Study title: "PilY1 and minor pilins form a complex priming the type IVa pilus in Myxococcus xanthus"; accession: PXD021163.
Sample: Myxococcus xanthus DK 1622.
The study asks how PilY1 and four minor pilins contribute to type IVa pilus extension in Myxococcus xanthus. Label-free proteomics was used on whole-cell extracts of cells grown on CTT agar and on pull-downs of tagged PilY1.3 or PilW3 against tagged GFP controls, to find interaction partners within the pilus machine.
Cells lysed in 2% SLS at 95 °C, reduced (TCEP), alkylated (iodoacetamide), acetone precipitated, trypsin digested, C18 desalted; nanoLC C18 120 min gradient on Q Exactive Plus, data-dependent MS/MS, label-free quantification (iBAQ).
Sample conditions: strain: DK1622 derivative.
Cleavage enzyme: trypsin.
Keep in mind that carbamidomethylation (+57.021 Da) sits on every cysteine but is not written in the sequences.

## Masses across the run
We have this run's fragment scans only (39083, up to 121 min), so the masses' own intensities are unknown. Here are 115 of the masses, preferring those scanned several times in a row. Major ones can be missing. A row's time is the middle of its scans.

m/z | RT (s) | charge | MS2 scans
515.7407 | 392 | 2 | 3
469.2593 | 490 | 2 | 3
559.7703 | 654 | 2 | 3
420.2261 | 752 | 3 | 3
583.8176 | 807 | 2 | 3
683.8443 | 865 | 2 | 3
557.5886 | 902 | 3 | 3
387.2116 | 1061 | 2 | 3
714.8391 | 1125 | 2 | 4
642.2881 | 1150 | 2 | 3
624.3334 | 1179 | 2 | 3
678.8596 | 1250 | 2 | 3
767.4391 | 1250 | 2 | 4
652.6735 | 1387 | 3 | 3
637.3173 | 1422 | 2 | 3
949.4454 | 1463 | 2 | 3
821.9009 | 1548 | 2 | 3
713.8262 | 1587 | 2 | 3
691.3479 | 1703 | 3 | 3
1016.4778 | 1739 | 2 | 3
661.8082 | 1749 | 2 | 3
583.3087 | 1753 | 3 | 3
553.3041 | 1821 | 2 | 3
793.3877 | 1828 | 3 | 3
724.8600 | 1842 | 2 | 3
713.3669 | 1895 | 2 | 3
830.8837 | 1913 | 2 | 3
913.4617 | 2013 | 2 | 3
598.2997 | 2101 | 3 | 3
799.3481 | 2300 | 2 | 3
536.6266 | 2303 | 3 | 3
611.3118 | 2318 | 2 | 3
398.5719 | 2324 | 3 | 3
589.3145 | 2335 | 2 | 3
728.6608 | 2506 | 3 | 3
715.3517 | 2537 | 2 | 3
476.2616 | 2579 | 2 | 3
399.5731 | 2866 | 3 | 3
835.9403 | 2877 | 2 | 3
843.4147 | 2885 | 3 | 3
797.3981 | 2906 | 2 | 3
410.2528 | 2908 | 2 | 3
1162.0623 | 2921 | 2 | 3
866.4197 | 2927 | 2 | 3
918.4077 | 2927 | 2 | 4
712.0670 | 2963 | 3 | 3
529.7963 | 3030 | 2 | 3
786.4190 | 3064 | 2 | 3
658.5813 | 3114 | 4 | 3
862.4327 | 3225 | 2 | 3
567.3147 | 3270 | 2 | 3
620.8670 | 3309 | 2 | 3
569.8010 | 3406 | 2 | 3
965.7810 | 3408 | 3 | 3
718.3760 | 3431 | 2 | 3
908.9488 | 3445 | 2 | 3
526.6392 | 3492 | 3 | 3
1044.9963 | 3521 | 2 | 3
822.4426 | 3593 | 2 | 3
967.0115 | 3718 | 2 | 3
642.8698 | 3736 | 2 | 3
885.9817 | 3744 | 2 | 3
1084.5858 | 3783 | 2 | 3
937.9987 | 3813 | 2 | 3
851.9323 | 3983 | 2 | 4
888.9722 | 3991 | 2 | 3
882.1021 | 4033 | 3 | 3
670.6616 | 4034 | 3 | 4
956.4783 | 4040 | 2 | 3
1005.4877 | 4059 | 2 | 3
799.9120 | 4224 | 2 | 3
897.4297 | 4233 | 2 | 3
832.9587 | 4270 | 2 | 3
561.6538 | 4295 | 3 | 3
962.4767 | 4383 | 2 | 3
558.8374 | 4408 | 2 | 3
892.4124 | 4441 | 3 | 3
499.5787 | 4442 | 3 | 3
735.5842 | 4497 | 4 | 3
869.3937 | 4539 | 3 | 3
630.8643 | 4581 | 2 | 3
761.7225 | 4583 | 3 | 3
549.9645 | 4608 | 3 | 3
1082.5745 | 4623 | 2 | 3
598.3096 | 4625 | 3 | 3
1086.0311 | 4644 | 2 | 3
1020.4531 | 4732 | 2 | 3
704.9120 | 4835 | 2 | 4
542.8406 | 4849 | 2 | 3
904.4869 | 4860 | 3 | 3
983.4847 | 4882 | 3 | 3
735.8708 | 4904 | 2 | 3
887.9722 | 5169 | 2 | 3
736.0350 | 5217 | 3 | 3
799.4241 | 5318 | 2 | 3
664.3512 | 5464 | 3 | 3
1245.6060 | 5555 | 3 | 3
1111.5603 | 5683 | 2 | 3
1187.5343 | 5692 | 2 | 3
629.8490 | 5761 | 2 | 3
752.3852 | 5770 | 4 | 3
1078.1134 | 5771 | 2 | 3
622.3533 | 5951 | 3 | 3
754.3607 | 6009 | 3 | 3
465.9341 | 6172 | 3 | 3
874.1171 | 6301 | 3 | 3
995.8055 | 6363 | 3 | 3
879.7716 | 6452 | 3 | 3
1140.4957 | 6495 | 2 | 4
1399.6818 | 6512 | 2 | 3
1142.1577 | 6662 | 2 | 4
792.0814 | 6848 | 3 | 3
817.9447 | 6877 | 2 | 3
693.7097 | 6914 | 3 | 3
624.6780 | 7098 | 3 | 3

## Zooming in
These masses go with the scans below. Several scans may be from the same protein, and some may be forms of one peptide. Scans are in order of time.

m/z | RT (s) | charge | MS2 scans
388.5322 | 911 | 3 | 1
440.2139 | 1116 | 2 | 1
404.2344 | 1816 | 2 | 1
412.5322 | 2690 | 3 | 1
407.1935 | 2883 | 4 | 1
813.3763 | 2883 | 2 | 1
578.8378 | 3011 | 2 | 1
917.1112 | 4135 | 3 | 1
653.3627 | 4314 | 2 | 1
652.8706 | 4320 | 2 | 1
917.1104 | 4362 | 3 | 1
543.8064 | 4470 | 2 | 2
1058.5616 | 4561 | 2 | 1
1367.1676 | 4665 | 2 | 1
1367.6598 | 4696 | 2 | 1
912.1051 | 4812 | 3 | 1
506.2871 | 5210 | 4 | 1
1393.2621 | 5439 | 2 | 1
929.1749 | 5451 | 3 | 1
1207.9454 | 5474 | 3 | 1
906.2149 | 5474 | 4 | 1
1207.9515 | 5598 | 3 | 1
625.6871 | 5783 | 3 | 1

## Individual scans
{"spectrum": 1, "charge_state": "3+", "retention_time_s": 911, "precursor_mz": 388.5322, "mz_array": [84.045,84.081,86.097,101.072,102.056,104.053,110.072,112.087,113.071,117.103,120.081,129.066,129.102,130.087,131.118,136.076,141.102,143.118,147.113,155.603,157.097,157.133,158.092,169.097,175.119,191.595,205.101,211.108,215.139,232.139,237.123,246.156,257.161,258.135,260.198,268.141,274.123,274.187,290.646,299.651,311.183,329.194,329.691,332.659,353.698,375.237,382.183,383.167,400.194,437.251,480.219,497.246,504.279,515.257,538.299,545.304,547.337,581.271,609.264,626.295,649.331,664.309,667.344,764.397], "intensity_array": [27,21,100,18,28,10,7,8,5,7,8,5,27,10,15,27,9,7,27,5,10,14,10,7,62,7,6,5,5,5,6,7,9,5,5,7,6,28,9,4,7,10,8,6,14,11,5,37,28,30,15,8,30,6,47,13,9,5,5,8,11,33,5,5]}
Explained peaks:
y1 +R: 175.119
y2 +V: 274.187
y3 +Y: 437.251
y4 +T: 538.299
y5 +E: 667.344
y6 +P: 764.397
b3 +QRD: 400.194
b4 +P: 497.246
b5 +E: 626.295
y1-NH3: 158.092
y2-NH3: 257.161
y5-H2O: 649.331
b2-NH3: 268.141
b3-H2O: 382.183
b3-NH3: 383.167
b3-H2O++: 191.595
b4-NH3: 480.219
b5-NH3: 609.264
a1: 101.072
imm. E-H2O: 84.045
imm. E: 102.056
imm. R-NH3: 112.087
imm. Y: 136.076
Ranked matches:
1. QRDPETYVR: 99%
From: Urocanate hydratase (hutU, Q1D4A7)

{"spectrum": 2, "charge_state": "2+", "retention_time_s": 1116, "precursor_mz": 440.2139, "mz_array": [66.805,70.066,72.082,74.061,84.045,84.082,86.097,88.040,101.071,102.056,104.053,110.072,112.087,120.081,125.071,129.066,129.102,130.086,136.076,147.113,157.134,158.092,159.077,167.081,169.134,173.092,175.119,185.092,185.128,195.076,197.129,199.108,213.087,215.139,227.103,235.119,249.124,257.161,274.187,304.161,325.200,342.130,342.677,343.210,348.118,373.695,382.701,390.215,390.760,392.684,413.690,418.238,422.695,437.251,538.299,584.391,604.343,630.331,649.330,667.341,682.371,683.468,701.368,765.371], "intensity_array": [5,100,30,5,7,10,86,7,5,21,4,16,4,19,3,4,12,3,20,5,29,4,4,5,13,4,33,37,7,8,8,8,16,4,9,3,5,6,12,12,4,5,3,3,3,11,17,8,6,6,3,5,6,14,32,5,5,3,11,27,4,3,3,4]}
Compared with scan 1, this peptide measures about 284.16 Da lighter. The peaks in common include that scan's y1, y2, y3, y4 and y5. Moved by the same mass: that scan's b4 to 213.087 (b2 here), b5 to 342.130 (b3 here).
Explained peaks:
y1 +R: 175.119
y2 +V: 274.187
y3 +Y: 437.251
y4 +T: 538.299
y5 +E: 667.341
y6++ +P: 382.701
b2 +DP: 213.087
b3 +E: 342.130
y1-NH3: 158.092
y2-NH3: 257.161
y5-H2O: 649.330
y6-H2O++: 373.695
b2-H2O: 195.076
a1: 88.040
a2: 185.092
int PE-CO: 199.108
int PE: 227.103
imm. P: 70.066
imm. V: 72.082
imm. T: 74.061
imm. E-H2O: 84.045
imm. E: 102.056
imm. R-NH3: 112.087
imm. Y: 136.076
Ranked matches:
1. DPETYVR: 99%
From: Urocanate hydratase (hutU, Q1D4A7)

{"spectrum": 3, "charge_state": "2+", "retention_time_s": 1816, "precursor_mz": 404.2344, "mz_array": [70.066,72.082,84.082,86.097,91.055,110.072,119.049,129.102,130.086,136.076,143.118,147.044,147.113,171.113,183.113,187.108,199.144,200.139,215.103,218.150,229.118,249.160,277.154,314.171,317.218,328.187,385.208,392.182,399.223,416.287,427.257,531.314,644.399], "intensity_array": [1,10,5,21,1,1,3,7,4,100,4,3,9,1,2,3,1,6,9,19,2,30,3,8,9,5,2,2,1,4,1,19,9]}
Explained peaks:
y1 +K: 147.113
y2 +A: 218.150
y3 +V: 317.218
y4 +V: 416.287
y5 +D: 531.314
y6 +L: 644.399
b2 +YL: 277.154
b3 +D: 392.182
y1-H2O: 129.102
y1-NH3: 130.086
y2-H2O: 200.139
a2: 249.160
int VA-CO: 143.118
int VA: 171.113
int DV-CO: 187.108
int VV: 199.144
int DV: 215.103
int LD: 229.118
int DVV: 314.171
int LDV: 328.187
int DVVA: 385.208
int LDVV: 427.257
imm. V: 72.082
imm. K-NH3: 84.082
imm. L/I: 86.097
imm. Y: 136.076
Ranked matches:
1. YLDVVAK: 99%
From: Urocanate hydratase (hutU, Q1D4A7)

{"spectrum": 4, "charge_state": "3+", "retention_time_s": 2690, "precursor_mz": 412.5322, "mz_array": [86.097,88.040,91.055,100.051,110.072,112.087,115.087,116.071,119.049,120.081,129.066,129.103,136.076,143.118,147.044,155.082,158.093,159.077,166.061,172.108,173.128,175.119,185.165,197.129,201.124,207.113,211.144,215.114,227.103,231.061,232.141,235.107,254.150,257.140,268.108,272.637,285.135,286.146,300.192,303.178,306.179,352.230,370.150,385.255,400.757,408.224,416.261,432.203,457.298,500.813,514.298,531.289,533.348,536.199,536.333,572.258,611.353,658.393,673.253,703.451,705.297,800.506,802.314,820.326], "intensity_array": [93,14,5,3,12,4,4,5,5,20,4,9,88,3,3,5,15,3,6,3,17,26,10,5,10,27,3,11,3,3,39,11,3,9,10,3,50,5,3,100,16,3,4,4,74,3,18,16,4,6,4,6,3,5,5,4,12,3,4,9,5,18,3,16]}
Explained peaks:
y1 +R: 175.119
y2 +G: 232.141
y3 +A: 303.178
y4 +L: 416.261
y5 +D: 531.289
b2 +FH: 285.135
b3 +F: 432.203
b6 +GTD: 705.297
b7 +D: 820.326
y1-NH3: 158.093
y2-NH3: 215.114
b5-H2O: 572.258
b7-H2O: 802.314
a2: 257.140
int AG: 129.066
int GT: 159.077
int DD: 231.061
imm. L/I: 86.097
imm. D: 88.040
imm. H: 110.072
imm. R-NH3: 112.087
imm. F: 120.081
Ranked matches:
1. FHFGTDDLAGR: 99%
From: Urocanate hydratase (hutU, Q1D4A7)

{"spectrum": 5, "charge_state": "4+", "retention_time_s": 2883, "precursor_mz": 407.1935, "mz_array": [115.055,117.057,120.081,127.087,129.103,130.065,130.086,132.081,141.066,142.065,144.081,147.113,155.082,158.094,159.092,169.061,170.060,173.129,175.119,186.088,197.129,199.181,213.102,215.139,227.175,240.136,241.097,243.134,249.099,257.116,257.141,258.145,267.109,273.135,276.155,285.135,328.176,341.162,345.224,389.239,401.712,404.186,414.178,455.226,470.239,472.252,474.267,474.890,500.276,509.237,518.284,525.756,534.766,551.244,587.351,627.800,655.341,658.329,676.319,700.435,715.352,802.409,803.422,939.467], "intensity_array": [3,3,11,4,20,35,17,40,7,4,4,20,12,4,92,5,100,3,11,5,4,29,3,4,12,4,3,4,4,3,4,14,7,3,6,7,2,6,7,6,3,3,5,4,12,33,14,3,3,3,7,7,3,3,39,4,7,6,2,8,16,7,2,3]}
Explained peaks:
y1 +K: 147.113
y2 +E: 276.155
y3 +L: 389.239
y4 +E: 518.284
y5 +H: 655.341
y5++: 328.176
y6 +F: 802.409
y6++: 401.712
y7 +H: 939.467
y7++: 470.239
y8++ +E: 534.766
y9++ +W: 627.800
y1-H2O: 129.103
y1-NH3: 130.086
y2-H2O: 258.145
y4-H2O: 500.276
y8-H2O++: 525.756
int EHF: 414.178
int HELE: 509.237
imm. F: 120.081
imm. W: 159.092
Ranked matches:
1. WANWEHFHELEK: 99%
From: Urocanate hydratase (hutU, Q1D4A7)

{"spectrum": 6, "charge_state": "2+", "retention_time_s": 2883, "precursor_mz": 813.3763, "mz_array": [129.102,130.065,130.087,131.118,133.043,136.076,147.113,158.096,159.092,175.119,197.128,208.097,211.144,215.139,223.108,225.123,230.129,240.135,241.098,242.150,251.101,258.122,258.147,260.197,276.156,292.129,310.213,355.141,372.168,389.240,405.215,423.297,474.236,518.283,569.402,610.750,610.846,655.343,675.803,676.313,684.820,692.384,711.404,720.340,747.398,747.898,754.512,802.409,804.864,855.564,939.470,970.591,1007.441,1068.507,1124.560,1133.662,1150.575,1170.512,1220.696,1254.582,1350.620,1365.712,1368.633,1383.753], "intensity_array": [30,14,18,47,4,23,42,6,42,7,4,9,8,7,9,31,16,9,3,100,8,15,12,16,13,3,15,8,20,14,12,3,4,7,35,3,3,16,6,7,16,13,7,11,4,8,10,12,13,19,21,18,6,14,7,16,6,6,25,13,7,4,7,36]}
The same neutral mass as scan 5, in a different charge state and at about the same time. Shared peaks include that scan's y1, y2, y3, y4, y5, y6 and y7.
Explained peaks:
y1 +K: 147.113
y2 +E: 276.156
y3 +L: 389.240
y4 +E: 518.283
y5 +H: 655.343
y6 +F: 802.409
y7 +H: 939.470
y8 +E: 1068.507
y9 +W: 1254.582
y10 +N: 1368.633
y10++: 684.820
y11++ +A: 720.340
b2 +WA: 258.122
b3 +N: 372.168
b10++: 675.803
y1-H2O: 129.102
y1-NH3: 130.087
y2-H2O: 258.147
y10-NH3++: 676.313
b3-NH3: 355.141
b9-NH3++: 610.750
a2: 230.129
prec-NH3++: 804.864
imm. W: 159.092
Ranked matches:
1. WANWEHFHELEK: 99%
From: Urocanate hydratase (hutU, Q1D4A7)
Likely also present: LQYSYDTGKPLVIK (2+), giving b2 242.150, y2 260.197, b3 405.215, y5 569.402, y8 855.564, y9 970.591, y10 1133.662, y11 1220.696, b12 1365.712, y12 1383.753

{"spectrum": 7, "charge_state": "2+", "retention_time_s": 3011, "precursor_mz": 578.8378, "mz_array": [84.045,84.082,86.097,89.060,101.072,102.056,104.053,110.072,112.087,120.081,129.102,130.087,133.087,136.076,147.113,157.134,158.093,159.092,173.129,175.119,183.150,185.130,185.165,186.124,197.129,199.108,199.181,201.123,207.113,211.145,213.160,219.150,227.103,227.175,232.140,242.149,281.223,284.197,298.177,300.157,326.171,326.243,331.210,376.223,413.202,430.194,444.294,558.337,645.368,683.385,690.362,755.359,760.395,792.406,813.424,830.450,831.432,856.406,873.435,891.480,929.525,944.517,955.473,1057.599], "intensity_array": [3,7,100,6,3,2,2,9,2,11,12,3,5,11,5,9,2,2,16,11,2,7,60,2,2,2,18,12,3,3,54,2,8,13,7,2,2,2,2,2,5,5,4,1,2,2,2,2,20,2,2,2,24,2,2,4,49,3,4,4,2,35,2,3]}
Explained peaks:
y1 +R: 175.119
y2 +G: 232.140
y3 +V: 331.210
y4 +L: 444.294
y5 +N: 558.337
y6 +S: 645.368
y7 +N(+0.98): 760.395
y8 +A: 831.432
y9 +I: 944.517
y10 +L: 1057.599
b2 +VL: 213.160
b3 +I: 326.243
y1-NH3: 158.093
y8-H2O: 813.424
a2: 185.165
int IA-CO: 157.134
int IA: 185.130
int LI-CO: 199.181
int LI: 227.175
int IAN(+0.98): 300.157
int N(+0.98)SNL: 430.194
imm. L/I: 86.097
imm. R-NH3: 112.087
Ranked matches:
1. VLIAN(+0.98)SNLVGR: 99%
From: Urocanate hydratase (hutU, Q1D4A7)

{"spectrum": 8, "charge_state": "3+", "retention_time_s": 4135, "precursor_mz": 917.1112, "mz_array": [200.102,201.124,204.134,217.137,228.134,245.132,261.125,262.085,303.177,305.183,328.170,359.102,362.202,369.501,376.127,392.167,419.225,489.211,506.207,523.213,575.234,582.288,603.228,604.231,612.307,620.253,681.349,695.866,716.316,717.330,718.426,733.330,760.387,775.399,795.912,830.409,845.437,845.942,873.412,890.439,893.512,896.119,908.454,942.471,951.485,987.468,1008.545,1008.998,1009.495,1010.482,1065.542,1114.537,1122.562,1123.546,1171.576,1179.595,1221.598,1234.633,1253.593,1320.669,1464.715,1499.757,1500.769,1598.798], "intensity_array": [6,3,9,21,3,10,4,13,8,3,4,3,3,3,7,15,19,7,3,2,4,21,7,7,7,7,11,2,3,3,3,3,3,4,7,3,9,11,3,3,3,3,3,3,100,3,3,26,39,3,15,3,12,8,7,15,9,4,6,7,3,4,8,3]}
Explained peaks:
y2 +GK: 204.134
y3 +T: 305.183
y4 +G: 362.202
y5 +G: 419.225
y6 +Y: 582.288
y7 +V: 681.349
y9 +LV: 893.512
y10 +D: 1008.545
y12 +PE: 1234.633
y13++ +R: 695.866
y14++ +E: 760.387
y15++ +A: 795.912
y16++ +V: 845.437
y18++ +PD: 951.485
y19++ +D: 1008.998
y20++ +L: 1065.542
y21++ +N: 1122.562
y22++ +N: 1179.595
b2 +ML: 245.132
b3 +M(+15.99): 392.167
b4 +N: 506.207
b5 +N: 620.253
b6 +L: 733.330
y18-H2O++: 942.471
b3-CH4SO: 328.170
b5-NH3: 603.228
b6-NH3: 716.316
a2: 217.137
int NL: 228.134
int LM(+15.99): 261.125
int M(+15.99)N: 262.085
int M(+15.99)NN: 376.127
int LM(+15.99)NN: 489.211
y16++ M+1: 845.942
y19++ M+1: 1009.495
Ranked matches:
1. MLM(+15.99)NNLDPDVAERPEDLVVYGGTGK: 70%
2. M(+15.99)LMNNLDPDVAERPEDLVVYGGTGK: 30%
From: Urocanate hydratase (hutU, Q1D4A7)

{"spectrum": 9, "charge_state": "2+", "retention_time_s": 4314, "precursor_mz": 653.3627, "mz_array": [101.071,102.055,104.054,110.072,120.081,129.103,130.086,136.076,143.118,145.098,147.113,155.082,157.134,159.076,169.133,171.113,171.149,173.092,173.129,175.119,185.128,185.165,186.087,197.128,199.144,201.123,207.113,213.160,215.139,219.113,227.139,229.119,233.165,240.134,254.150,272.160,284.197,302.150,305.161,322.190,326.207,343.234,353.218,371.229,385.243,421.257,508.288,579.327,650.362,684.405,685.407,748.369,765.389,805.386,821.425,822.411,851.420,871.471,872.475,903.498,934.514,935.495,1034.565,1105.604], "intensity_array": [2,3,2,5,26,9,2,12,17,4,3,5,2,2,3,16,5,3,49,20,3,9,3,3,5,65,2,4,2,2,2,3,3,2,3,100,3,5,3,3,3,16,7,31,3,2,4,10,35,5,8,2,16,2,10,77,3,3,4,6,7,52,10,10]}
Explained peaks:
y1 +R: 175.119
y2 +F: 322.190
y3 +V: 421.257
y4 +S: 508.288
y5 +A: 579.327
y6 +A: 650.362
y7 +N(+0.98): 765.389
y8 +G: 822.411
y9 +I: 935.495
y10 +V: 1034.565
y11 +A: 1105.604
b2 +SI: 201.123
b3 +A: 272.160
b4 +V: 371.229
y2-NH3: 305.161
y7-NH3: 748.369
y8-NH3: 805.386
b3-H2O: 254.150
b4-H2O: 353.218
a2: 173.129
a4: 343.234
int AV-CO: 143.118
int IA-CO: 157.134
int AS: 159.076
int AV: 171.113
int IA: 185.128
int VI-CO: 185.165
int VI: 213.160
int IAV: 284.197
imm. F: 120.081
Ranked matches:
1. SIAVIGN(+0.98)AASVFR: 99%
From: Urocanate hydratase (hutU, Q1D4A7)

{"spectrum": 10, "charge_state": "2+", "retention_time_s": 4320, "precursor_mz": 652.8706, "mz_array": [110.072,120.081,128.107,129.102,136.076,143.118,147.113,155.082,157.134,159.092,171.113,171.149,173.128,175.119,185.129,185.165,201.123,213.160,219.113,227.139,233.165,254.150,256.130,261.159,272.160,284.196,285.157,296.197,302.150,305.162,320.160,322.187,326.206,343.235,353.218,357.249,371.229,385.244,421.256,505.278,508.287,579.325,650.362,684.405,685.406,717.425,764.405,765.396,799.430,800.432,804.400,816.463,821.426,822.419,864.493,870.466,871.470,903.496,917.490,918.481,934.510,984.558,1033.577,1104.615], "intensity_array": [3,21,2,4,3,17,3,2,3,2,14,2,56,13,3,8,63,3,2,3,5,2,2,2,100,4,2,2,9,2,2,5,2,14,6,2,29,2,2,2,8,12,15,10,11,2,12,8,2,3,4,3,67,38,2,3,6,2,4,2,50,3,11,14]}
Relative to scan 9, this peptide measures about 0.98 Da lighter. The peaks in common include that scan's b3, b4, y1, y2, y3, y4, y5 and y6. Moved by the same mass: scan 9's y7 to 764.405, y8 to 821.426, y9 to 934.510, y10 to 1033.577, y11 to 1104.615.
Explained peaks:
y1 +R: 175.119
y2 +F: 322.187
y3 +V: 421.256
y4 +S: 508.287
y5 +A: 579.325
y6 +A: 650.362
y7 +N: 764.405
y8 +G: 821.426
y9 +I: 934.510
y10 +V: 1033.577
y11 +A: 1104.615
b2 +SI: 201.123
b3 +A: 272.160
b4 +V: 371.229
y2-NH3: 305.162
y8-NH3: 804.400
y9-NH3: 917.490
b3-H2O: 254.150
b4-H2O: 353.218
a2: 173.128
a4: 343.235
int AV-CO: 143.118
int IA-CO: 157.134
int AV: 171.113
int IA: 185.129
int VI-CO: 185.165
int VI: 213.160
int IAV: 284.196
int IGN: 285.157
imm. F: 120.081
Ranked matches:
1. SIAVIGNAASVFR: 99%
From: Urocanate hydratase (hutU, Q1D4A7)
Likely also present: ATFIADPEGIIR (2+), giving b3 320.160, y6 684.405, y7 799.430, y8 870.466

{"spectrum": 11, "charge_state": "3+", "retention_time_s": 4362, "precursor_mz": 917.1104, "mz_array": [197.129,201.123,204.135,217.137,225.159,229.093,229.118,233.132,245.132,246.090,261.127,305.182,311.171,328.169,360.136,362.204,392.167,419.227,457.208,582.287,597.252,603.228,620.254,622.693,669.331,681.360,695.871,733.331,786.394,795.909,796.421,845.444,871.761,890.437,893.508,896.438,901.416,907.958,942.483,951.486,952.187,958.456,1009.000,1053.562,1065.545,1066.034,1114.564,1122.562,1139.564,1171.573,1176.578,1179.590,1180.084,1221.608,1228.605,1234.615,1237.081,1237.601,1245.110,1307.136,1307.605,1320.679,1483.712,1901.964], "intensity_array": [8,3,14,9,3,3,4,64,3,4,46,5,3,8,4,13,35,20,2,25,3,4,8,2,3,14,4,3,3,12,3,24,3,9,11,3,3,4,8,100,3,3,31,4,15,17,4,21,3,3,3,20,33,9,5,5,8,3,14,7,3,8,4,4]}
Explained peaks:
y2 +GK: 204.135
y3 +T: 305.182
y4 +G: 362.204
y5 +G: 419.227
y6 +Y: 582.287
y7 +V: 681.360
y9 +LV: 893.508
y13++: 695.871
y15++ +AE: 795.909
y16++ +V: 845.444
y18 +PD: 1901.964
y18++: 951.486
y19++ +D: 1009.000
y20++ +L: 1065.545
y21++ +N: 1122.562
y22++ +N: 1179.590
y23++ +M: 1245.110
b2 +M(+15.99)L: 261.127
b3 +M: 392.167
b5 +NN: 620.254
b6 +L: 733.331
y18-H2O++: 942.483
b2-CH4SO: 197.129
b3-CH4SO: 328.169
b5-NH3: 603.228
a2: 233.132
int LD-CO: 201.123
int LM-CO: 217.137
int NN: 229.093
int LD: 229.118
int LM: 245.132
int MN: 246.090
int MNN: 360.136
int NNLD: 457.208
y22++ M+1: 1180.084
Ranked matches:
1. M(+15.99)LMNNLDPDVAERPEDLVVYGGTGK: 95%
From: Urocanate hydratase (hutU, Q1D4A7)

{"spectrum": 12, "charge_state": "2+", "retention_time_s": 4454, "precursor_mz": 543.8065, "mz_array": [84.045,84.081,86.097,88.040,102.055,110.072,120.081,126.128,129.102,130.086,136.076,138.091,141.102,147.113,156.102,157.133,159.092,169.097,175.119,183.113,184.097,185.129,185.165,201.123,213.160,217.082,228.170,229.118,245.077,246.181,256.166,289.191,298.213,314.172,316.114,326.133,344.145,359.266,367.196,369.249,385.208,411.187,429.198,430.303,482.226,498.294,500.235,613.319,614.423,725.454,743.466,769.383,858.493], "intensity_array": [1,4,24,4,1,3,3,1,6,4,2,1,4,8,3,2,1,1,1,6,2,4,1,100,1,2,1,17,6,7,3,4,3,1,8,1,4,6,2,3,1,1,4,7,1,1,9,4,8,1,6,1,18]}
Explained peaks:
y1 +K: 147.113
y2 +V: 246.181
y3 +L: 359.266
y4 +A: 430.303
y6 +AL: 614.423
y7 +E: 743.466
y8 +D: 858.493
b2 +DL: 229.118
b3 +D: 344.145
y1-H2O: 129.102
y1-NH3: 130.086
y2-H2O: 228.170
y7-H2O: 725.454
b3-H2O: 326.133
a1: 88.040
a2: 201.123
int AL-CO: 157.133
int AL: 185.129
int LV-CO: 185.165
int LV: 213.160
int DE-CO: 217.082
int DE: 245.077
int ALA: 256.166
int LAL: 298.213
int EAL: 314.172
int DEA: 316.114
int ALAL: 369.249
int EALA: 385.208
int LDEA: 429.198
imm. E-H2O: 84.045
imm. K-NH3: 84.081
imm. L/I: 86.097
imm. E: 102.055
Ranked matches:
1. DLDEALALVK: 99%
From: Urocanate hydratase (hutU, Q1D4A7)

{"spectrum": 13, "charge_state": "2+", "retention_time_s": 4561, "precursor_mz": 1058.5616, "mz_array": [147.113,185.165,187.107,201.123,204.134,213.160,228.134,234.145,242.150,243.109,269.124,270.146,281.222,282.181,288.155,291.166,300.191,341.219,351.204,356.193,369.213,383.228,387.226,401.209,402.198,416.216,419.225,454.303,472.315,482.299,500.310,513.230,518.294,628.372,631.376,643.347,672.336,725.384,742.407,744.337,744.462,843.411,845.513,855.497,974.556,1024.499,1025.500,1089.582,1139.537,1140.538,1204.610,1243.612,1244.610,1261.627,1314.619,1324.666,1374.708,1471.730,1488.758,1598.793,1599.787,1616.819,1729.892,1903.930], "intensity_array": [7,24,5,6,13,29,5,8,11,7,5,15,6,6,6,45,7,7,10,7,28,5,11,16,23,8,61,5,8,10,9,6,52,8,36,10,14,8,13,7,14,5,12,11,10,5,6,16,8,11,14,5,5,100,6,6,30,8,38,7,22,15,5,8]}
Explained peaks:
y1 +K: 147.113
y2 +G: 204.134
y3 +S: 291.166
y4 +Q: 419.225
y5 +V: 518.294
y6 +L: 631.376
y7 +L: 744.462
y8 +T: 845.513
y9 +E: 974.556
y10 +D: 1089.582
y11 +D: 1204.610
y12 +G: 1261.627
y13 +L: 1374.708
y14 +N: 1488.758
y15 +Q: 1616.819
y16 +L: 1729.892
y18 +SS: 1903.930
b2 +IV: 213.160
b3 +S: 300.191
b4 +S: 387.226
b5 +L: 500.310
b6 +Q: 628.372
b7 +N: 742.407
b8 +L: 855.497
y2-NH3: 187.107
y4-H2O: 401.209
y4-NH3: 402.198
y12-H2O: 1243.612
y12-NH3: 1244.610
y14-NH3: 1471.730
y15-H2O: 1598.793
y15-NH3: 1599.787
b3-H2O: 282.181
b4-H2O: 369.213
b5-H2O: 482.299
b7-NH3: 725.384
a2: 185.165
a5: 472.315
int SL: 201.123
int NL: 228.134
int LQ: 242.150
int QN: 243.109
int SSL-H2O: 270.146
int SSL: 288.155
int LVQ: 341.219
int LQN: 356.193
int SSLQ: 416.216
int LLVQ: 454.303
Ranked matches:
1. IVSSLQNLGDDETLLVQSGK: 99%
From: Urocanate hydratase (hutU, Q1D4A7)

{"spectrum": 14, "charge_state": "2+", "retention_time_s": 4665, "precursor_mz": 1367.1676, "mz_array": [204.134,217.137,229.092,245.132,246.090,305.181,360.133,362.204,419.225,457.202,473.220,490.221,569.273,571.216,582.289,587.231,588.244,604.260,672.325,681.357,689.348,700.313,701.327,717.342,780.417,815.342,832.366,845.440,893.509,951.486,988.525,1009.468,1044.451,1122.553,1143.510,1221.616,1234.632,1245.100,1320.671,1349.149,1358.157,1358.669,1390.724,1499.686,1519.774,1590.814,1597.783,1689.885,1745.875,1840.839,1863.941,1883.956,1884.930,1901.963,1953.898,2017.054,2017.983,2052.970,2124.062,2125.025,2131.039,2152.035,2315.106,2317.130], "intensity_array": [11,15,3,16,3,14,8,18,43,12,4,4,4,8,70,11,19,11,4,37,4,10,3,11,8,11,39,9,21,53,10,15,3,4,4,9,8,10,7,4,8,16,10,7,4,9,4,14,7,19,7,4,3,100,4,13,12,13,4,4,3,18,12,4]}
Relative to scan 11, the neutral mass is about 15.99 Da lighter. Recurring here: that scan's y6, y7, y9, y16++, y18, y18++, y21++ and y23++. Moved by the same mass: scan 11's b2 to 245.132, b5 to 604.260, b6 to 717.342.
Explained peaks:
y2 +GK: 204.134
y3 +T: 305.181
y4 +G: 362.204
y5 +G: 419.225
y6 +Y: 582.289
y7 +V: 681.357
y8 +V: 780.417
y9 +L: 893.509
y12 +PED: 1234.632
y13 +R: 1390.724
y14 +E: 1519.774
y15 +A: 1590.814
y16 +V: 1689.885
y16++: 845.440
y18 +PD: 1901.963
y18++: 951.486
y21++ +NLD: 1122.553
y23++ +MN: 1245.100
b2 +ML: 245.132
b4 +MN: 490.221
b5 +N: 604.260
b6 +L: 717.342
b7 +D: 832.366
b9 +PD: 1044.451
b10 +V: 1143.510
b13 +AER: 1499.686
b16 +PED: 1840.839
b17 +L: 1953.898
b18 +V: 2052.970
b19 +V: 2152.035
b20 +Y: 2315.106
y18-H2O: 1883.956
y18-NH3: 1884.930
b5-NH3: 587.231
b6-NH3: 700.313
b7-NH3: 815.342
a2: 217.137
a6: 689.348
prec-H2O++: 1358.157
prec-NH3++: 1358.669
int NN: 229.092
int MN: 246.090
int MNN: 360.133
int NNLD: 457.202
int LMNN: 473.220
Ranked matches:
1. MLMNNLDPDVAERPEDLVVYGGTGK: 99%
From: Urocanate hydratase (hutU, Q1D4A7)

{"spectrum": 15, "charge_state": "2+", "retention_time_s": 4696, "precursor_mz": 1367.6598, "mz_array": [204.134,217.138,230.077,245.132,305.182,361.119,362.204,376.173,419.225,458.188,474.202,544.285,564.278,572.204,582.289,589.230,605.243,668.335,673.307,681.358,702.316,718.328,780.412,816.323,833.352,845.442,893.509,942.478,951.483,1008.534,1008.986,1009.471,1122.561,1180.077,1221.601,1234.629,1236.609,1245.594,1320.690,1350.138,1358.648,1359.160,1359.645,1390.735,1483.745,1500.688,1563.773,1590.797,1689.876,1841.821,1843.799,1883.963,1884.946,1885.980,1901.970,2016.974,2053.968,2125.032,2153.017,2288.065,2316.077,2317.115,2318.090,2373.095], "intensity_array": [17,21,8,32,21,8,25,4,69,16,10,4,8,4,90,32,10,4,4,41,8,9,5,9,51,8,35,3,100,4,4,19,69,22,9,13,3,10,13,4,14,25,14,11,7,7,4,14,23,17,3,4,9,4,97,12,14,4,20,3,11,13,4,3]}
Against scan 14, the neutral mass is about 0.98 Da heavier. Shared peaks include scan 14's y12, y13, y15, y16, y16++, y18, y18++ and y21++. Shifted by that mass: scan 14's b5 to 605.243, b6 to 718.328, b7 to 833.352, b13 to 1500.688, b16 to 1841.821.
Explained peaks:
y2 +GK: 204.134
y3 +T: 305.182
y4 +G: 362.204
y5 +G: 419.225
y6 +Y: 582.289
y7 +V: 681.358
y9 +LV: 893.509
y10 +D: 1008.534
y12 +PE: 1234.629
y13 +R: 1390.735
y15 +AE: 1590.797
y16 +V: 1689.876
y16++: 845.442
y18 +PD: 1901.970
y18++: 951.483
y19 +D: 2016.974
y19++: 1008.986
y21++ +NL: 1122.561
y22++ +N(+0.98): 1180.077
y23++ +M: 1245.594
b2 +ML: 245.132
b3 +M: 376.173
b5 +N(+0.98)N: 605.243
b6 +L: 718.328
b7 +D: 833.352
b13: 1500.688
b16 +PED: 1841.821
b18 +LV: 2053.968
b19 +V: 2153.017
b20 +Y: 2316.077
b21 +G: 2373.095
y6-H2O: 564.278
y18-H2O: 1883.963
y18-NH3: 1884.946
y18-H2O++: 942.478
b7-NH3: 816.323
a2: 217.138
a19: 2125.032
prec-H2O++: 1358.648
prec-NH3++: 1359.160
int N(+0.98)N: 230.077
int MN(+0.98)N: 361.119
int N(+0.98)NLD: 458.188
int LMN(+0.98)N: 474.202
int PDVAER: 668.335
Ranked matches:
1. MLMN(+0.98)NLDPDVAERPEDLVVYGGTGK: 95%
From: Urocanate hydratase (hutU, Q1D4A7)

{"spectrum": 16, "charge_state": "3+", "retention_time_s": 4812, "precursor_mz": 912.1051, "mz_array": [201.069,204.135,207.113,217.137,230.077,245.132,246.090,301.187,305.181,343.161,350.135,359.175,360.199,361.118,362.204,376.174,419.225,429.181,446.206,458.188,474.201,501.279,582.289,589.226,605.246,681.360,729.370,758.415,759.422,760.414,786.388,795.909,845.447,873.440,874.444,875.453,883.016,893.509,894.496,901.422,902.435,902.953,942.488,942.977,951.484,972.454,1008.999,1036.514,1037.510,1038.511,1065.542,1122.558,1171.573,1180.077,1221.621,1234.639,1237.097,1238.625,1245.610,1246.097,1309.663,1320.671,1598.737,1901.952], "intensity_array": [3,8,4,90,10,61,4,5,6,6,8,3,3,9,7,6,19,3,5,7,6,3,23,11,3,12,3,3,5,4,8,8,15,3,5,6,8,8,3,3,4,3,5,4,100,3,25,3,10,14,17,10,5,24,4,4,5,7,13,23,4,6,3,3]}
Same neutral mass as scan 15, in a different charge state, but 2 min later. Recurring here: scan 15's y12, y16++, y18, y18++, y19++, y21++, y22++ and y23++.
Explained peaks:
y2 +GK: 204.135
y3 +T: 305.181
y4 +G: 362.204
y5 +G: 419.225
y6 +Y: 582.289
y7 +V: 681.360
y9 +LV: 893.509
y12 +PED: 1234.639
y15++ +AER: 795.909
y16++ +V: 845.447
y17++ +D: 902.953
y18 +P: 1901.952
y18++: 951.484
y19++ +D: 1008.999
y20++ +L: 1065.542
y21++ +N: 1122.558
y22++ +N(+0.98): 1180.077
y23++ +M: 1245.610
b2 +ML: 245.132
b3 +M: 376.174
b5 +N(+0.98)N: 605.246
y18-H2O++: 942.488
y18-NH3++: 942.977
y22-NH3++: 1171.573
y23-NH3++: 1237.097
a2: 217.137
int N(+0.98)N: 230.077
int N(+0.98)NL: 343.161
int MN(+0.98)N: 361.118
int N(+0.98)NLD: 458.188
int LMN(+0.98)N: 474.201
Ranked matches:
1. MLMN(+0.98)NLDPDVAERPEDLVVYGGTGK: 85%
2. MLMNN(+0.98)LDPDVAERPEDLVVYGGTGK: 10%
From: Urocanate hydratase (hutU, Q1D4A7)

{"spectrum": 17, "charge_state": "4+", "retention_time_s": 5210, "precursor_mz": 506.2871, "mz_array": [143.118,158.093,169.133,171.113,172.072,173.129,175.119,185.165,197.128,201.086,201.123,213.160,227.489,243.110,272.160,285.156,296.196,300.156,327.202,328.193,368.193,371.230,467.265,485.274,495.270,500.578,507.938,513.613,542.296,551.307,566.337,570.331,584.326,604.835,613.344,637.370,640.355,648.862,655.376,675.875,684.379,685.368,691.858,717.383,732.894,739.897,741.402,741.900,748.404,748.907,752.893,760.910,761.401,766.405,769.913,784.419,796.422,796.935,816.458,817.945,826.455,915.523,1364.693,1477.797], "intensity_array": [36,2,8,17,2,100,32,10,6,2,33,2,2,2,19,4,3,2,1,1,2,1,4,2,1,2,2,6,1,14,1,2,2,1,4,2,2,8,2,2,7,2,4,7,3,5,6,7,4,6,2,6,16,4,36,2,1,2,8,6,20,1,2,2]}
Relative to scan 10, this peptide measures about 717.39 Da heavier. Shared peaks include scan 10's b2, b3, b4 and y1.
Explained peaks:
y1 +R: 175.119
y9++: 613.344
y10++ +A: 648.862
y11++ +A: 684.379
y12++ +N: 741.402
y13++ +G: 769.913
y13+++: 513.613
y14++ +I: 826.455
y14+++: 551.307
y15+++ +V: 584.326
b2 +SI: 201.123
b3 +A: 272.160
b4 +V: 371.230
b7 +IGN: 655.376
y1-NH3: 158.093
y9-NH3++: 604.835
y10-NH3++: 640.355
y12-NH3++: 732.894
y13-H2O++: 760.910
y13-NH3++: 761.401
y14-NH3++: 817.945
b7-H2O: 637.370
a2: 173.129
int AV-CO: 143.118
int AV: 171.113
int GN: 172.072
int VI-CO: 185.165
int VI: 213.160
int GNA: 243.110
int IGN: 285.156
y12++ M+1: 741.900
Ranked matches:
1. SIAVIGNAASVFRELYRR: 99%
From: Urocanate hydratase (hutU, Q1D4A7)

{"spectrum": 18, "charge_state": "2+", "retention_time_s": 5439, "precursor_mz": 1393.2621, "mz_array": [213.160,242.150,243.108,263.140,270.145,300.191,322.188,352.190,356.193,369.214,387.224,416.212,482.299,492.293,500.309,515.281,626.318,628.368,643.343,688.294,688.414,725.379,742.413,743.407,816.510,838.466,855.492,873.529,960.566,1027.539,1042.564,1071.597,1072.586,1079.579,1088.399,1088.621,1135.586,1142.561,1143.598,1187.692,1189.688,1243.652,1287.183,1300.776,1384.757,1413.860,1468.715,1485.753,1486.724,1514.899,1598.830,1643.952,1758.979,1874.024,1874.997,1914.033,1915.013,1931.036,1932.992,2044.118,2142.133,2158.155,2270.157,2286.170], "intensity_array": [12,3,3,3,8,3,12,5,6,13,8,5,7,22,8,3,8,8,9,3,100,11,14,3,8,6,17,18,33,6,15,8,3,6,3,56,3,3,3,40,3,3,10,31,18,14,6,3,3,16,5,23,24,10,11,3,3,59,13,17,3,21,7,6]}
Compared with scan 13, this peptide measures about 669.40 Da heavier. Shared peaks include that scan's b2, b3, b4, b5, b6, b7 and b8. Moved by the same mass: that scan's y1 to 816.510 (y7 here), y2 to 873.529 (y8 here), y3 to 960.566 (y9 here), y4 to 1088.621 (y10 here), y5 to 1187.692 (y11 here).
Explained peaks:
y2 +FR: 322.188
y4 +GI: 492.293
y6 +PV: 688.414
y7 +K: 816.510
y8 +G: 873.529
y9 +S: 960.566
y10 +Q: 1088.621
y11 +V: 1187.692
y12 +L: 1300.776
y13 +L: 1413.860
y14 +T: 1514.899
y15 +E: 1643.952
y16 +D: 1758.979
y17 +D: 1874.024
y18 +G: 1931.036
y19 +L: 2044.118
y20 +N: 2158.155
y20++: 1079.579
y21++ +Q: 1143.598
y24++ +SSL: 1287.183
b2 +IV: 213.160
b3 +S: 300.191
b4 +S: 387.224
b5 +L: 500.309
b6 +Q: 628.368
b7 +N: 742.413
b8 +L: 855.492
b10 +GD: 1027.539
b11 +D: 1142.561
b14 +ETL: 1485.753
b15 +L: 1598.830
y10-NH3: 1071.597
b4-H2O: 369.214
b5-H2O: 482.299
b7-NH3: 725.379
b8-NH3: 838.466
b14-NH3: 1468.715
prec-NH3++: 1384.757
int LQ: 242.150
int QN: 243.108
int LQN: 356.193
int SSLQ: 416.212
Ranked matches:
1. IVSSLQNLGDDETLLVQSGKPVGIFR: 99%
From: Urocanate hydratase (hutU, Q1D4A7)

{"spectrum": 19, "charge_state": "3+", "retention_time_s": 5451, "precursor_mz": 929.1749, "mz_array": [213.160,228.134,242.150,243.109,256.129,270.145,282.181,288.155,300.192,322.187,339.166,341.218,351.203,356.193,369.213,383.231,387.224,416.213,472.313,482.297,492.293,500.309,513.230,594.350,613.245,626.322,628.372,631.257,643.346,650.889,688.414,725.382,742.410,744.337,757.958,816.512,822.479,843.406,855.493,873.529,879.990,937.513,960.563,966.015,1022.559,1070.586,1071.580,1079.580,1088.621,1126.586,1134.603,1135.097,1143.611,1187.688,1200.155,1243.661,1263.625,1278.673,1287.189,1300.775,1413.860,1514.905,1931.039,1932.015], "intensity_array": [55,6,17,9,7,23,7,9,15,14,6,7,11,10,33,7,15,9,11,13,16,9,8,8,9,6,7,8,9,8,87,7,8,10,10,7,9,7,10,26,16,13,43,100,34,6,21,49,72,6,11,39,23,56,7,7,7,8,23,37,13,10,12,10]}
Same neutral mass as scan 18, at another charge and at about the same time. The peaks in common include that scan's y11, y12, y13, y14, y18, y20++, y21++ and y24++.
Explained peaks:
y2 +FR: 322.187
y4 +GI: 492.293
y6 +PV: 688.414
y7 +K: 816.512
y8 +G: 873.529
y9 +S: 960.563
y10 +Q: 1088.621
y11 +V: 1187.688
y11++: 594.350
y12 +L: 1300.775
y12++: 650.889
y13 +L: 1413.860
y14 +T: 1514.905
y14++: 757.958
y15++ +E: 822.479
y16++ +D: 879.990
y17++ +D: 937.513
y18 +G: 1931.039
y18++: 966.015
y19++ +L: 1022.559
y20++ +N: 1079.580
y21++ +Q: 1143.611
y22++ +L: 1200.155
y23++ +S: 1243.661
y24++ +S: 1287.189
b2 +IV: 213.160
b3 +S: 300.192
b4 +S: 387.224
b5 +L: 500.309
b6 +Q: 628.372
b7 +N: 742.410
b8 +L: 855.493
y21-H2O++: 1134.603
y21-NH3++: 1135.097
y24-NH3++: 1278.673
b3-H2O: 282.181
b4-H2O: 369.213
b5-H2O: 482.297
b7-NH3: 725.382
a5: 472.313
int NL: 228.134
int LQ: 242.150
int QN: 243.109
int SSL-H2O: 270.145
int SSL: 288.155
int LVQ: 341.218
int LQN: 356.193
int SSLQ: 416.213
Ranked matches:
1. IVSSLQNLGDDETLLVQSGKPVGIFR: 99%
From: Urocanate hydratase (hutU, Q1D4A7)

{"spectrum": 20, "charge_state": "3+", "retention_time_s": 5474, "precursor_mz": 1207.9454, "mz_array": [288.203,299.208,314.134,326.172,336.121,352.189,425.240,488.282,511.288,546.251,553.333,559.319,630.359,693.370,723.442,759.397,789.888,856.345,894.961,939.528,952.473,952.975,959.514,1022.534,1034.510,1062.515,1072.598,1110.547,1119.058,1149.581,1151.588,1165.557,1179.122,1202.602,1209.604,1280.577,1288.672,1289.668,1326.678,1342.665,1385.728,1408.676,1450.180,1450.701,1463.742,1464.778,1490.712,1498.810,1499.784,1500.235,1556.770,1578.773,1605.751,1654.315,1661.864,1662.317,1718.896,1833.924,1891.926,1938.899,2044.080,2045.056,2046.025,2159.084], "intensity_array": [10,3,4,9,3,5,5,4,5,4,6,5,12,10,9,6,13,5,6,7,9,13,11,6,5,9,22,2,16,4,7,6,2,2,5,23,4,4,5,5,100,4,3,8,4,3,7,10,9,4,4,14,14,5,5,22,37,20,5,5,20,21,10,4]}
Explained peaks:
y2 +LR: 288.203
y4 +AE: 488.282
y5 +A: 559.319
y6 +A: 630.359
y7 +E: 759.397
y9 +SL: 959.514
y10 +L: 1072.598
y12 +TD: 1288.672
y13 +P: 1385.728
y13++: 693.370
y14 +I: 1498.810
y15 +Y: 1661.864
y16 +G: 1718.896
y17 +N(+0.98): 1833.924
y19++ +PL: 1022.534
y20 +D: 2159.084
y31++: 1662.317
b3 +GIK: 299.208
b5 +PD: 511.288
b7 +LV: 723.442
b13: 1326.678
b14 +H: 1463.742
b15 +D: 1578.773
b15++: 789.888
b17++ +PL: 894.961
b18++ +N(+0.98): 952.473
b20++ +GY: 1062.515
b21++ +I: 1119.058
b11-NH3: 1151.588
b21-NH3++: 1110.547
b23-NH3++: 1209.604
int PTD: 314.134
int PDL: 326.172
int N(+0.98)GY: 336.121
int PDLV: 425.240
b18++ M+1: 952.975
y12 M+1: 1289.668
Ranked matches:
1. GIKPDLVTDQTSAHDPLN(+0.98)GYIPTDLSLEAAAELR: 99%
From: Urocanate hydratase (hutU, Q1D4A7)

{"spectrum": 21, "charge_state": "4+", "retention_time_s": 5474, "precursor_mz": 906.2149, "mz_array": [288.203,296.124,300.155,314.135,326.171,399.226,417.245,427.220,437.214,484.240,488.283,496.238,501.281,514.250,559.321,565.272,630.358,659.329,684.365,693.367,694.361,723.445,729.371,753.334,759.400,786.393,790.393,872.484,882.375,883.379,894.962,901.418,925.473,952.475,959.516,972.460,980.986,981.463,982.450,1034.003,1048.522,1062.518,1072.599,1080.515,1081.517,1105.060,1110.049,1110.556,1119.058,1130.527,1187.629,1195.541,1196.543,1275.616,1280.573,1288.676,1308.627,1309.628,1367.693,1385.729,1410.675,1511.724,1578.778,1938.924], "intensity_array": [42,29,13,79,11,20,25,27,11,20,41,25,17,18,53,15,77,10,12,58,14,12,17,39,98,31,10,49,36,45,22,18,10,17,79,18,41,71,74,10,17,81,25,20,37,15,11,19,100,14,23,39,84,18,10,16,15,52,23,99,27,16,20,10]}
Same neutral mass as scan 20, at another charge and at about the same time. Shared peaks include that scan's y5, y6, y7, y9, y10, y12, y13 and y13++.
Explained peaks:
y2 +LR: 288.203
y3 +E: 417.245
y4 +A: 488.283
y5 +A: 559.321
y6 +A: 630.358
y7 +E: 759.400
y8 +L: 872.484
y9 +S: 959.516
y10 +L: 1072.599
y11 +D: 1187.629
y12 +T: 1288.676
y13 +P: 1385.729
y13++: 693.367
b7: 723.445
b15: 1578.778
b17++ +PL: 894.962
b18++ +N(+0.98): 952.475
b19++ +G: 980.986
b20++ +Y: 1062.518
b21++ +I: 1119.058
b24++ +PTD: 1275.616
y13-H2O++: 684.365
b21-H2O++: 1110.049
b21-NH3++: 1110.556
int PTD-H2O: 296.124
int PTD: 314.135
int PDL: 326.171
int IPTD: 427.220
int PTDLS: 514.250
Ranked matches:
1. GIKPDLVTDQTSAHDPLN(+0.98)GYIPTDLSLEAAAELR: 95%
From: Urocanate hydratase (hutU, Q1D4A7)

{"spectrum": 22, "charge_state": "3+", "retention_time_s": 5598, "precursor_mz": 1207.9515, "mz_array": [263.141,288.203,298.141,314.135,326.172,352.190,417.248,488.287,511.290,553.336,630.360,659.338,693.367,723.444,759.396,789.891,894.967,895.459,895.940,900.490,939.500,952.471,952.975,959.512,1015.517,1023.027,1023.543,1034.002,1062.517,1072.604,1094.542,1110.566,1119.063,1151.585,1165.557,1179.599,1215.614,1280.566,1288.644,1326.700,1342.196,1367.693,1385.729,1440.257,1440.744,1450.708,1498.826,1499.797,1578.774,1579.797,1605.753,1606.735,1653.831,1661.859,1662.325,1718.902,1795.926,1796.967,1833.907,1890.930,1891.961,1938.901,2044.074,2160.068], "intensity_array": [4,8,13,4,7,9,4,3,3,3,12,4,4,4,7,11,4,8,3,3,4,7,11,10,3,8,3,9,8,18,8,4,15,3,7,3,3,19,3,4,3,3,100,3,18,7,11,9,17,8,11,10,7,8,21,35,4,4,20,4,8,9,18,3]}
The same neutral mass as scan 21, in a different charge state, but 2 min later. Shared peaks include scan 21's y3, y4, y6, y7, y9, y10, y13 and y13++.
Explained peaks:
y2 +LR: 288.203
y3 +E: 417.248
y4 +A: 488.287
y6 +AA: 630.360
y7 +E: 759.396
y9 +SL: 959.512
y10 +L: 1072.604
y13 +PTD: 1385.729
y13++: 693.367
y14 +I: 1498.826
y15 +Y: 1661.859
y16 +G: 1718.902
y17 +N(+0.98): 1833.907
y19 +PL: 2044.074
y31++: 1662.325
b5: 511.290
b7 +LV: 723.444
b9 +TD: 939.500
b13: 1326.700
b15 +HD: 1578.774
b15++: 789.891
b17++ +PL: 894.967
b18++ +N(+0.98): 952.471
b20++ +GY: 1062.517
b21++ +I: 1119.063
y13-H2O: 1367.693
y31-NH3++: 1653.831
b11-NH3: 1151.585
b21-NH3++: 1110.566
int PTD: 314.135
int PDL: 326.172
int PLN(+0.98)GYI: 659.338
b18++ M+1: 952.975
Ranked matches:
1. GIKPDLVTDQTSAHDPLN(+0.98)GYIPTDLSLEAAAELR: 98%
From: Urocanate hydratase (hutU, Q1D4A7)

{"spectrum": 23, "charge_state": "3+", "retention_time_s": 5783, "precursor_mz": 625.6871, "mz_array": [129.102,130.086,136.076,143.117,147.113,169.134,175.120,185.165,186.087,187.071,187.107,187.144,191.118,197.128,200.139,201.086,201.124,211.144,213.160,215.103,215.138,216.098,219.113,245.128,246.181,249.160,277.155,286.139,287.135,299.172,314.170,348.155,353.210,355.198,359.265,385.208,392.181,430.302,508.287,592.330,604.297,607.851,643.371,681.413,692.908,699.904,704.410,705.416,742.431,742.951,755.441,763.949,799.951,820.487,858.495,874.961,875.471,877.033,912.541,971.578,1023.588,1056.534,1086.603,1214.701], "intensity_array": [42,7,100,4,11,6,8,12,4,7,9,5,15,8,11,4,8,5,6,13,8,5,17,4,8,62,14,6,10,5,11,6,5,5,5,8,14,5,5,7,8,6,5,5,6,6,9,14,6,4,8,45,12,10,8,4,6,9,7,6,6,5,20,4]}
Against scan 12, this peptide measures about 788.44 Da heavier. Recurring here: scan 12's y1, y2, y3, y4 and y8.
Explained peaks:
y1 +K: 147.113
y2 +V: 246.181
y3 +L: 359.265
y4 +A: 430.302
y8: 858.495
y9 +L: 971.578
y10 +D: 1086.603
y11 +K: 1214.701
y11++: 607.851
y12++ +A: 643.371
y13++ +V: 692.908
y15++ +DV: 799.951
b2 +YL: 277.155
b3 +D: 392.181
y1-H2O: 129.102
y1-NH3: 130.086
a2: 249.160
int LV-CO: 185.165
int DV-CO: 187.107
int AK: 200.139
int EA: 201.086
int LV: 213.160
int DV: 215.103
int DVV: 314.170
int DVVA: 385.208
imm. Y: 136.076
Ranked matches:
1. YLDVVAKDLDEALALVK: 99%
From: Urocanate hydratase (hutU, Q1D4A7)

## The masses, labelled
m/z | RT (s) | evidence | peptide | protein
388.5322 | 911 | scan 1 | QRDPETYVR | hutU
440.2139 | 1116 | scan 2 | DPETYVR | hutU
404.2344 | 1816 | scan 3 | YLDVVAK | hutU
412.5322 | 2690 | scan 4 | FHFGTDDLAGR | hutU
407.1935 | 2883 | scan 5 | WANWEHFHELEK | hutU
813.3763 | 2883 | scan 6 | WANWEHFHELEK | hutU
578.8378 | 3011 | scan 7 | VLIAN(+0.98)SNLVGR | hutU
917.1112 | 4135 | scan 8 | MLM(+15.99)NNLDPDVAERPEDLVVYGGTGK (site uncertain) | hutU
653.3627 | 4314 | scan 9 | SIAVIGN(+0.98)AASVFR | hutU
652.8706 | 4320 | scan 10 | SIAVIGNAASVFR | hutU
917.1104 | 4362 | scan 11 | M(+15.99)LMNNLDPDVAERPEDLVVYGGTGK | hutU
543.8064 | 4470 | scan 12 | DLDEALALVK | hutU
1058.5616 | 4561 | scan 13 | IVSSLQNLGDDETLLVQSGK | hutU
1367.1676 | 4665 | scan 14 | MLMNNLDPDVAERPEDLVVYGGTGK | hutU
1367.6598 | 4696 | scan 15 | MLMN(+0.98)NLDPDVAERPEDLVVYGGTGK | hutU
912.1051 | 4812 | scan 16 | MLMN(+0.98)NLDPDVAERPEDLVVYGGTGK (site uncertain) | hutU
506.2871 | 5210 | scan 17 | SIAVIGNAASVFRELYRR | hutU
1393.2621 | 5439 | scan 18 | IVSSLQNLGDDETLLVQSGKPVGIFR | hutU
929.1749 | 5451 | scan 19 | IVSSLQNLGDDETLLVQSGKPVGIFR | hutU
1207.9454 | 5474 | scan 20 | GIKPDLVTDQTSAHDPLN(+0.98)GYIPTDLSLEAAAELR | hutU
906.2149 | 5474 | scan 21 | GIKPDLVTDQTSAHDPLN(+0.98)GYIPTDLSLEAAAELR | hutU
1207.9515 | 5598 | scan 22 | GIKPDLVTDQTSAHDPLN(+0.98)GYIPTDLSLEAAAELR | hutU
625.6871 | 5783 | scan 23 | YLDVVAKDLDEALALVK | hutU

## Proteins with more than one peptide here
- Scans 1, 2, 3, 4, 5, 6, 7, 8, 9, 10, 11, 12, 13, 14, 15, 16, 17, 18, 19, 20, 21, 22 and 23: 14 peptides of Urocanate hydratase (hutU, Q1D4A7). These scans cover residues 26-50, 61-86, 94-116, 152-162, 205-221 and 231-291 of its 551 residues.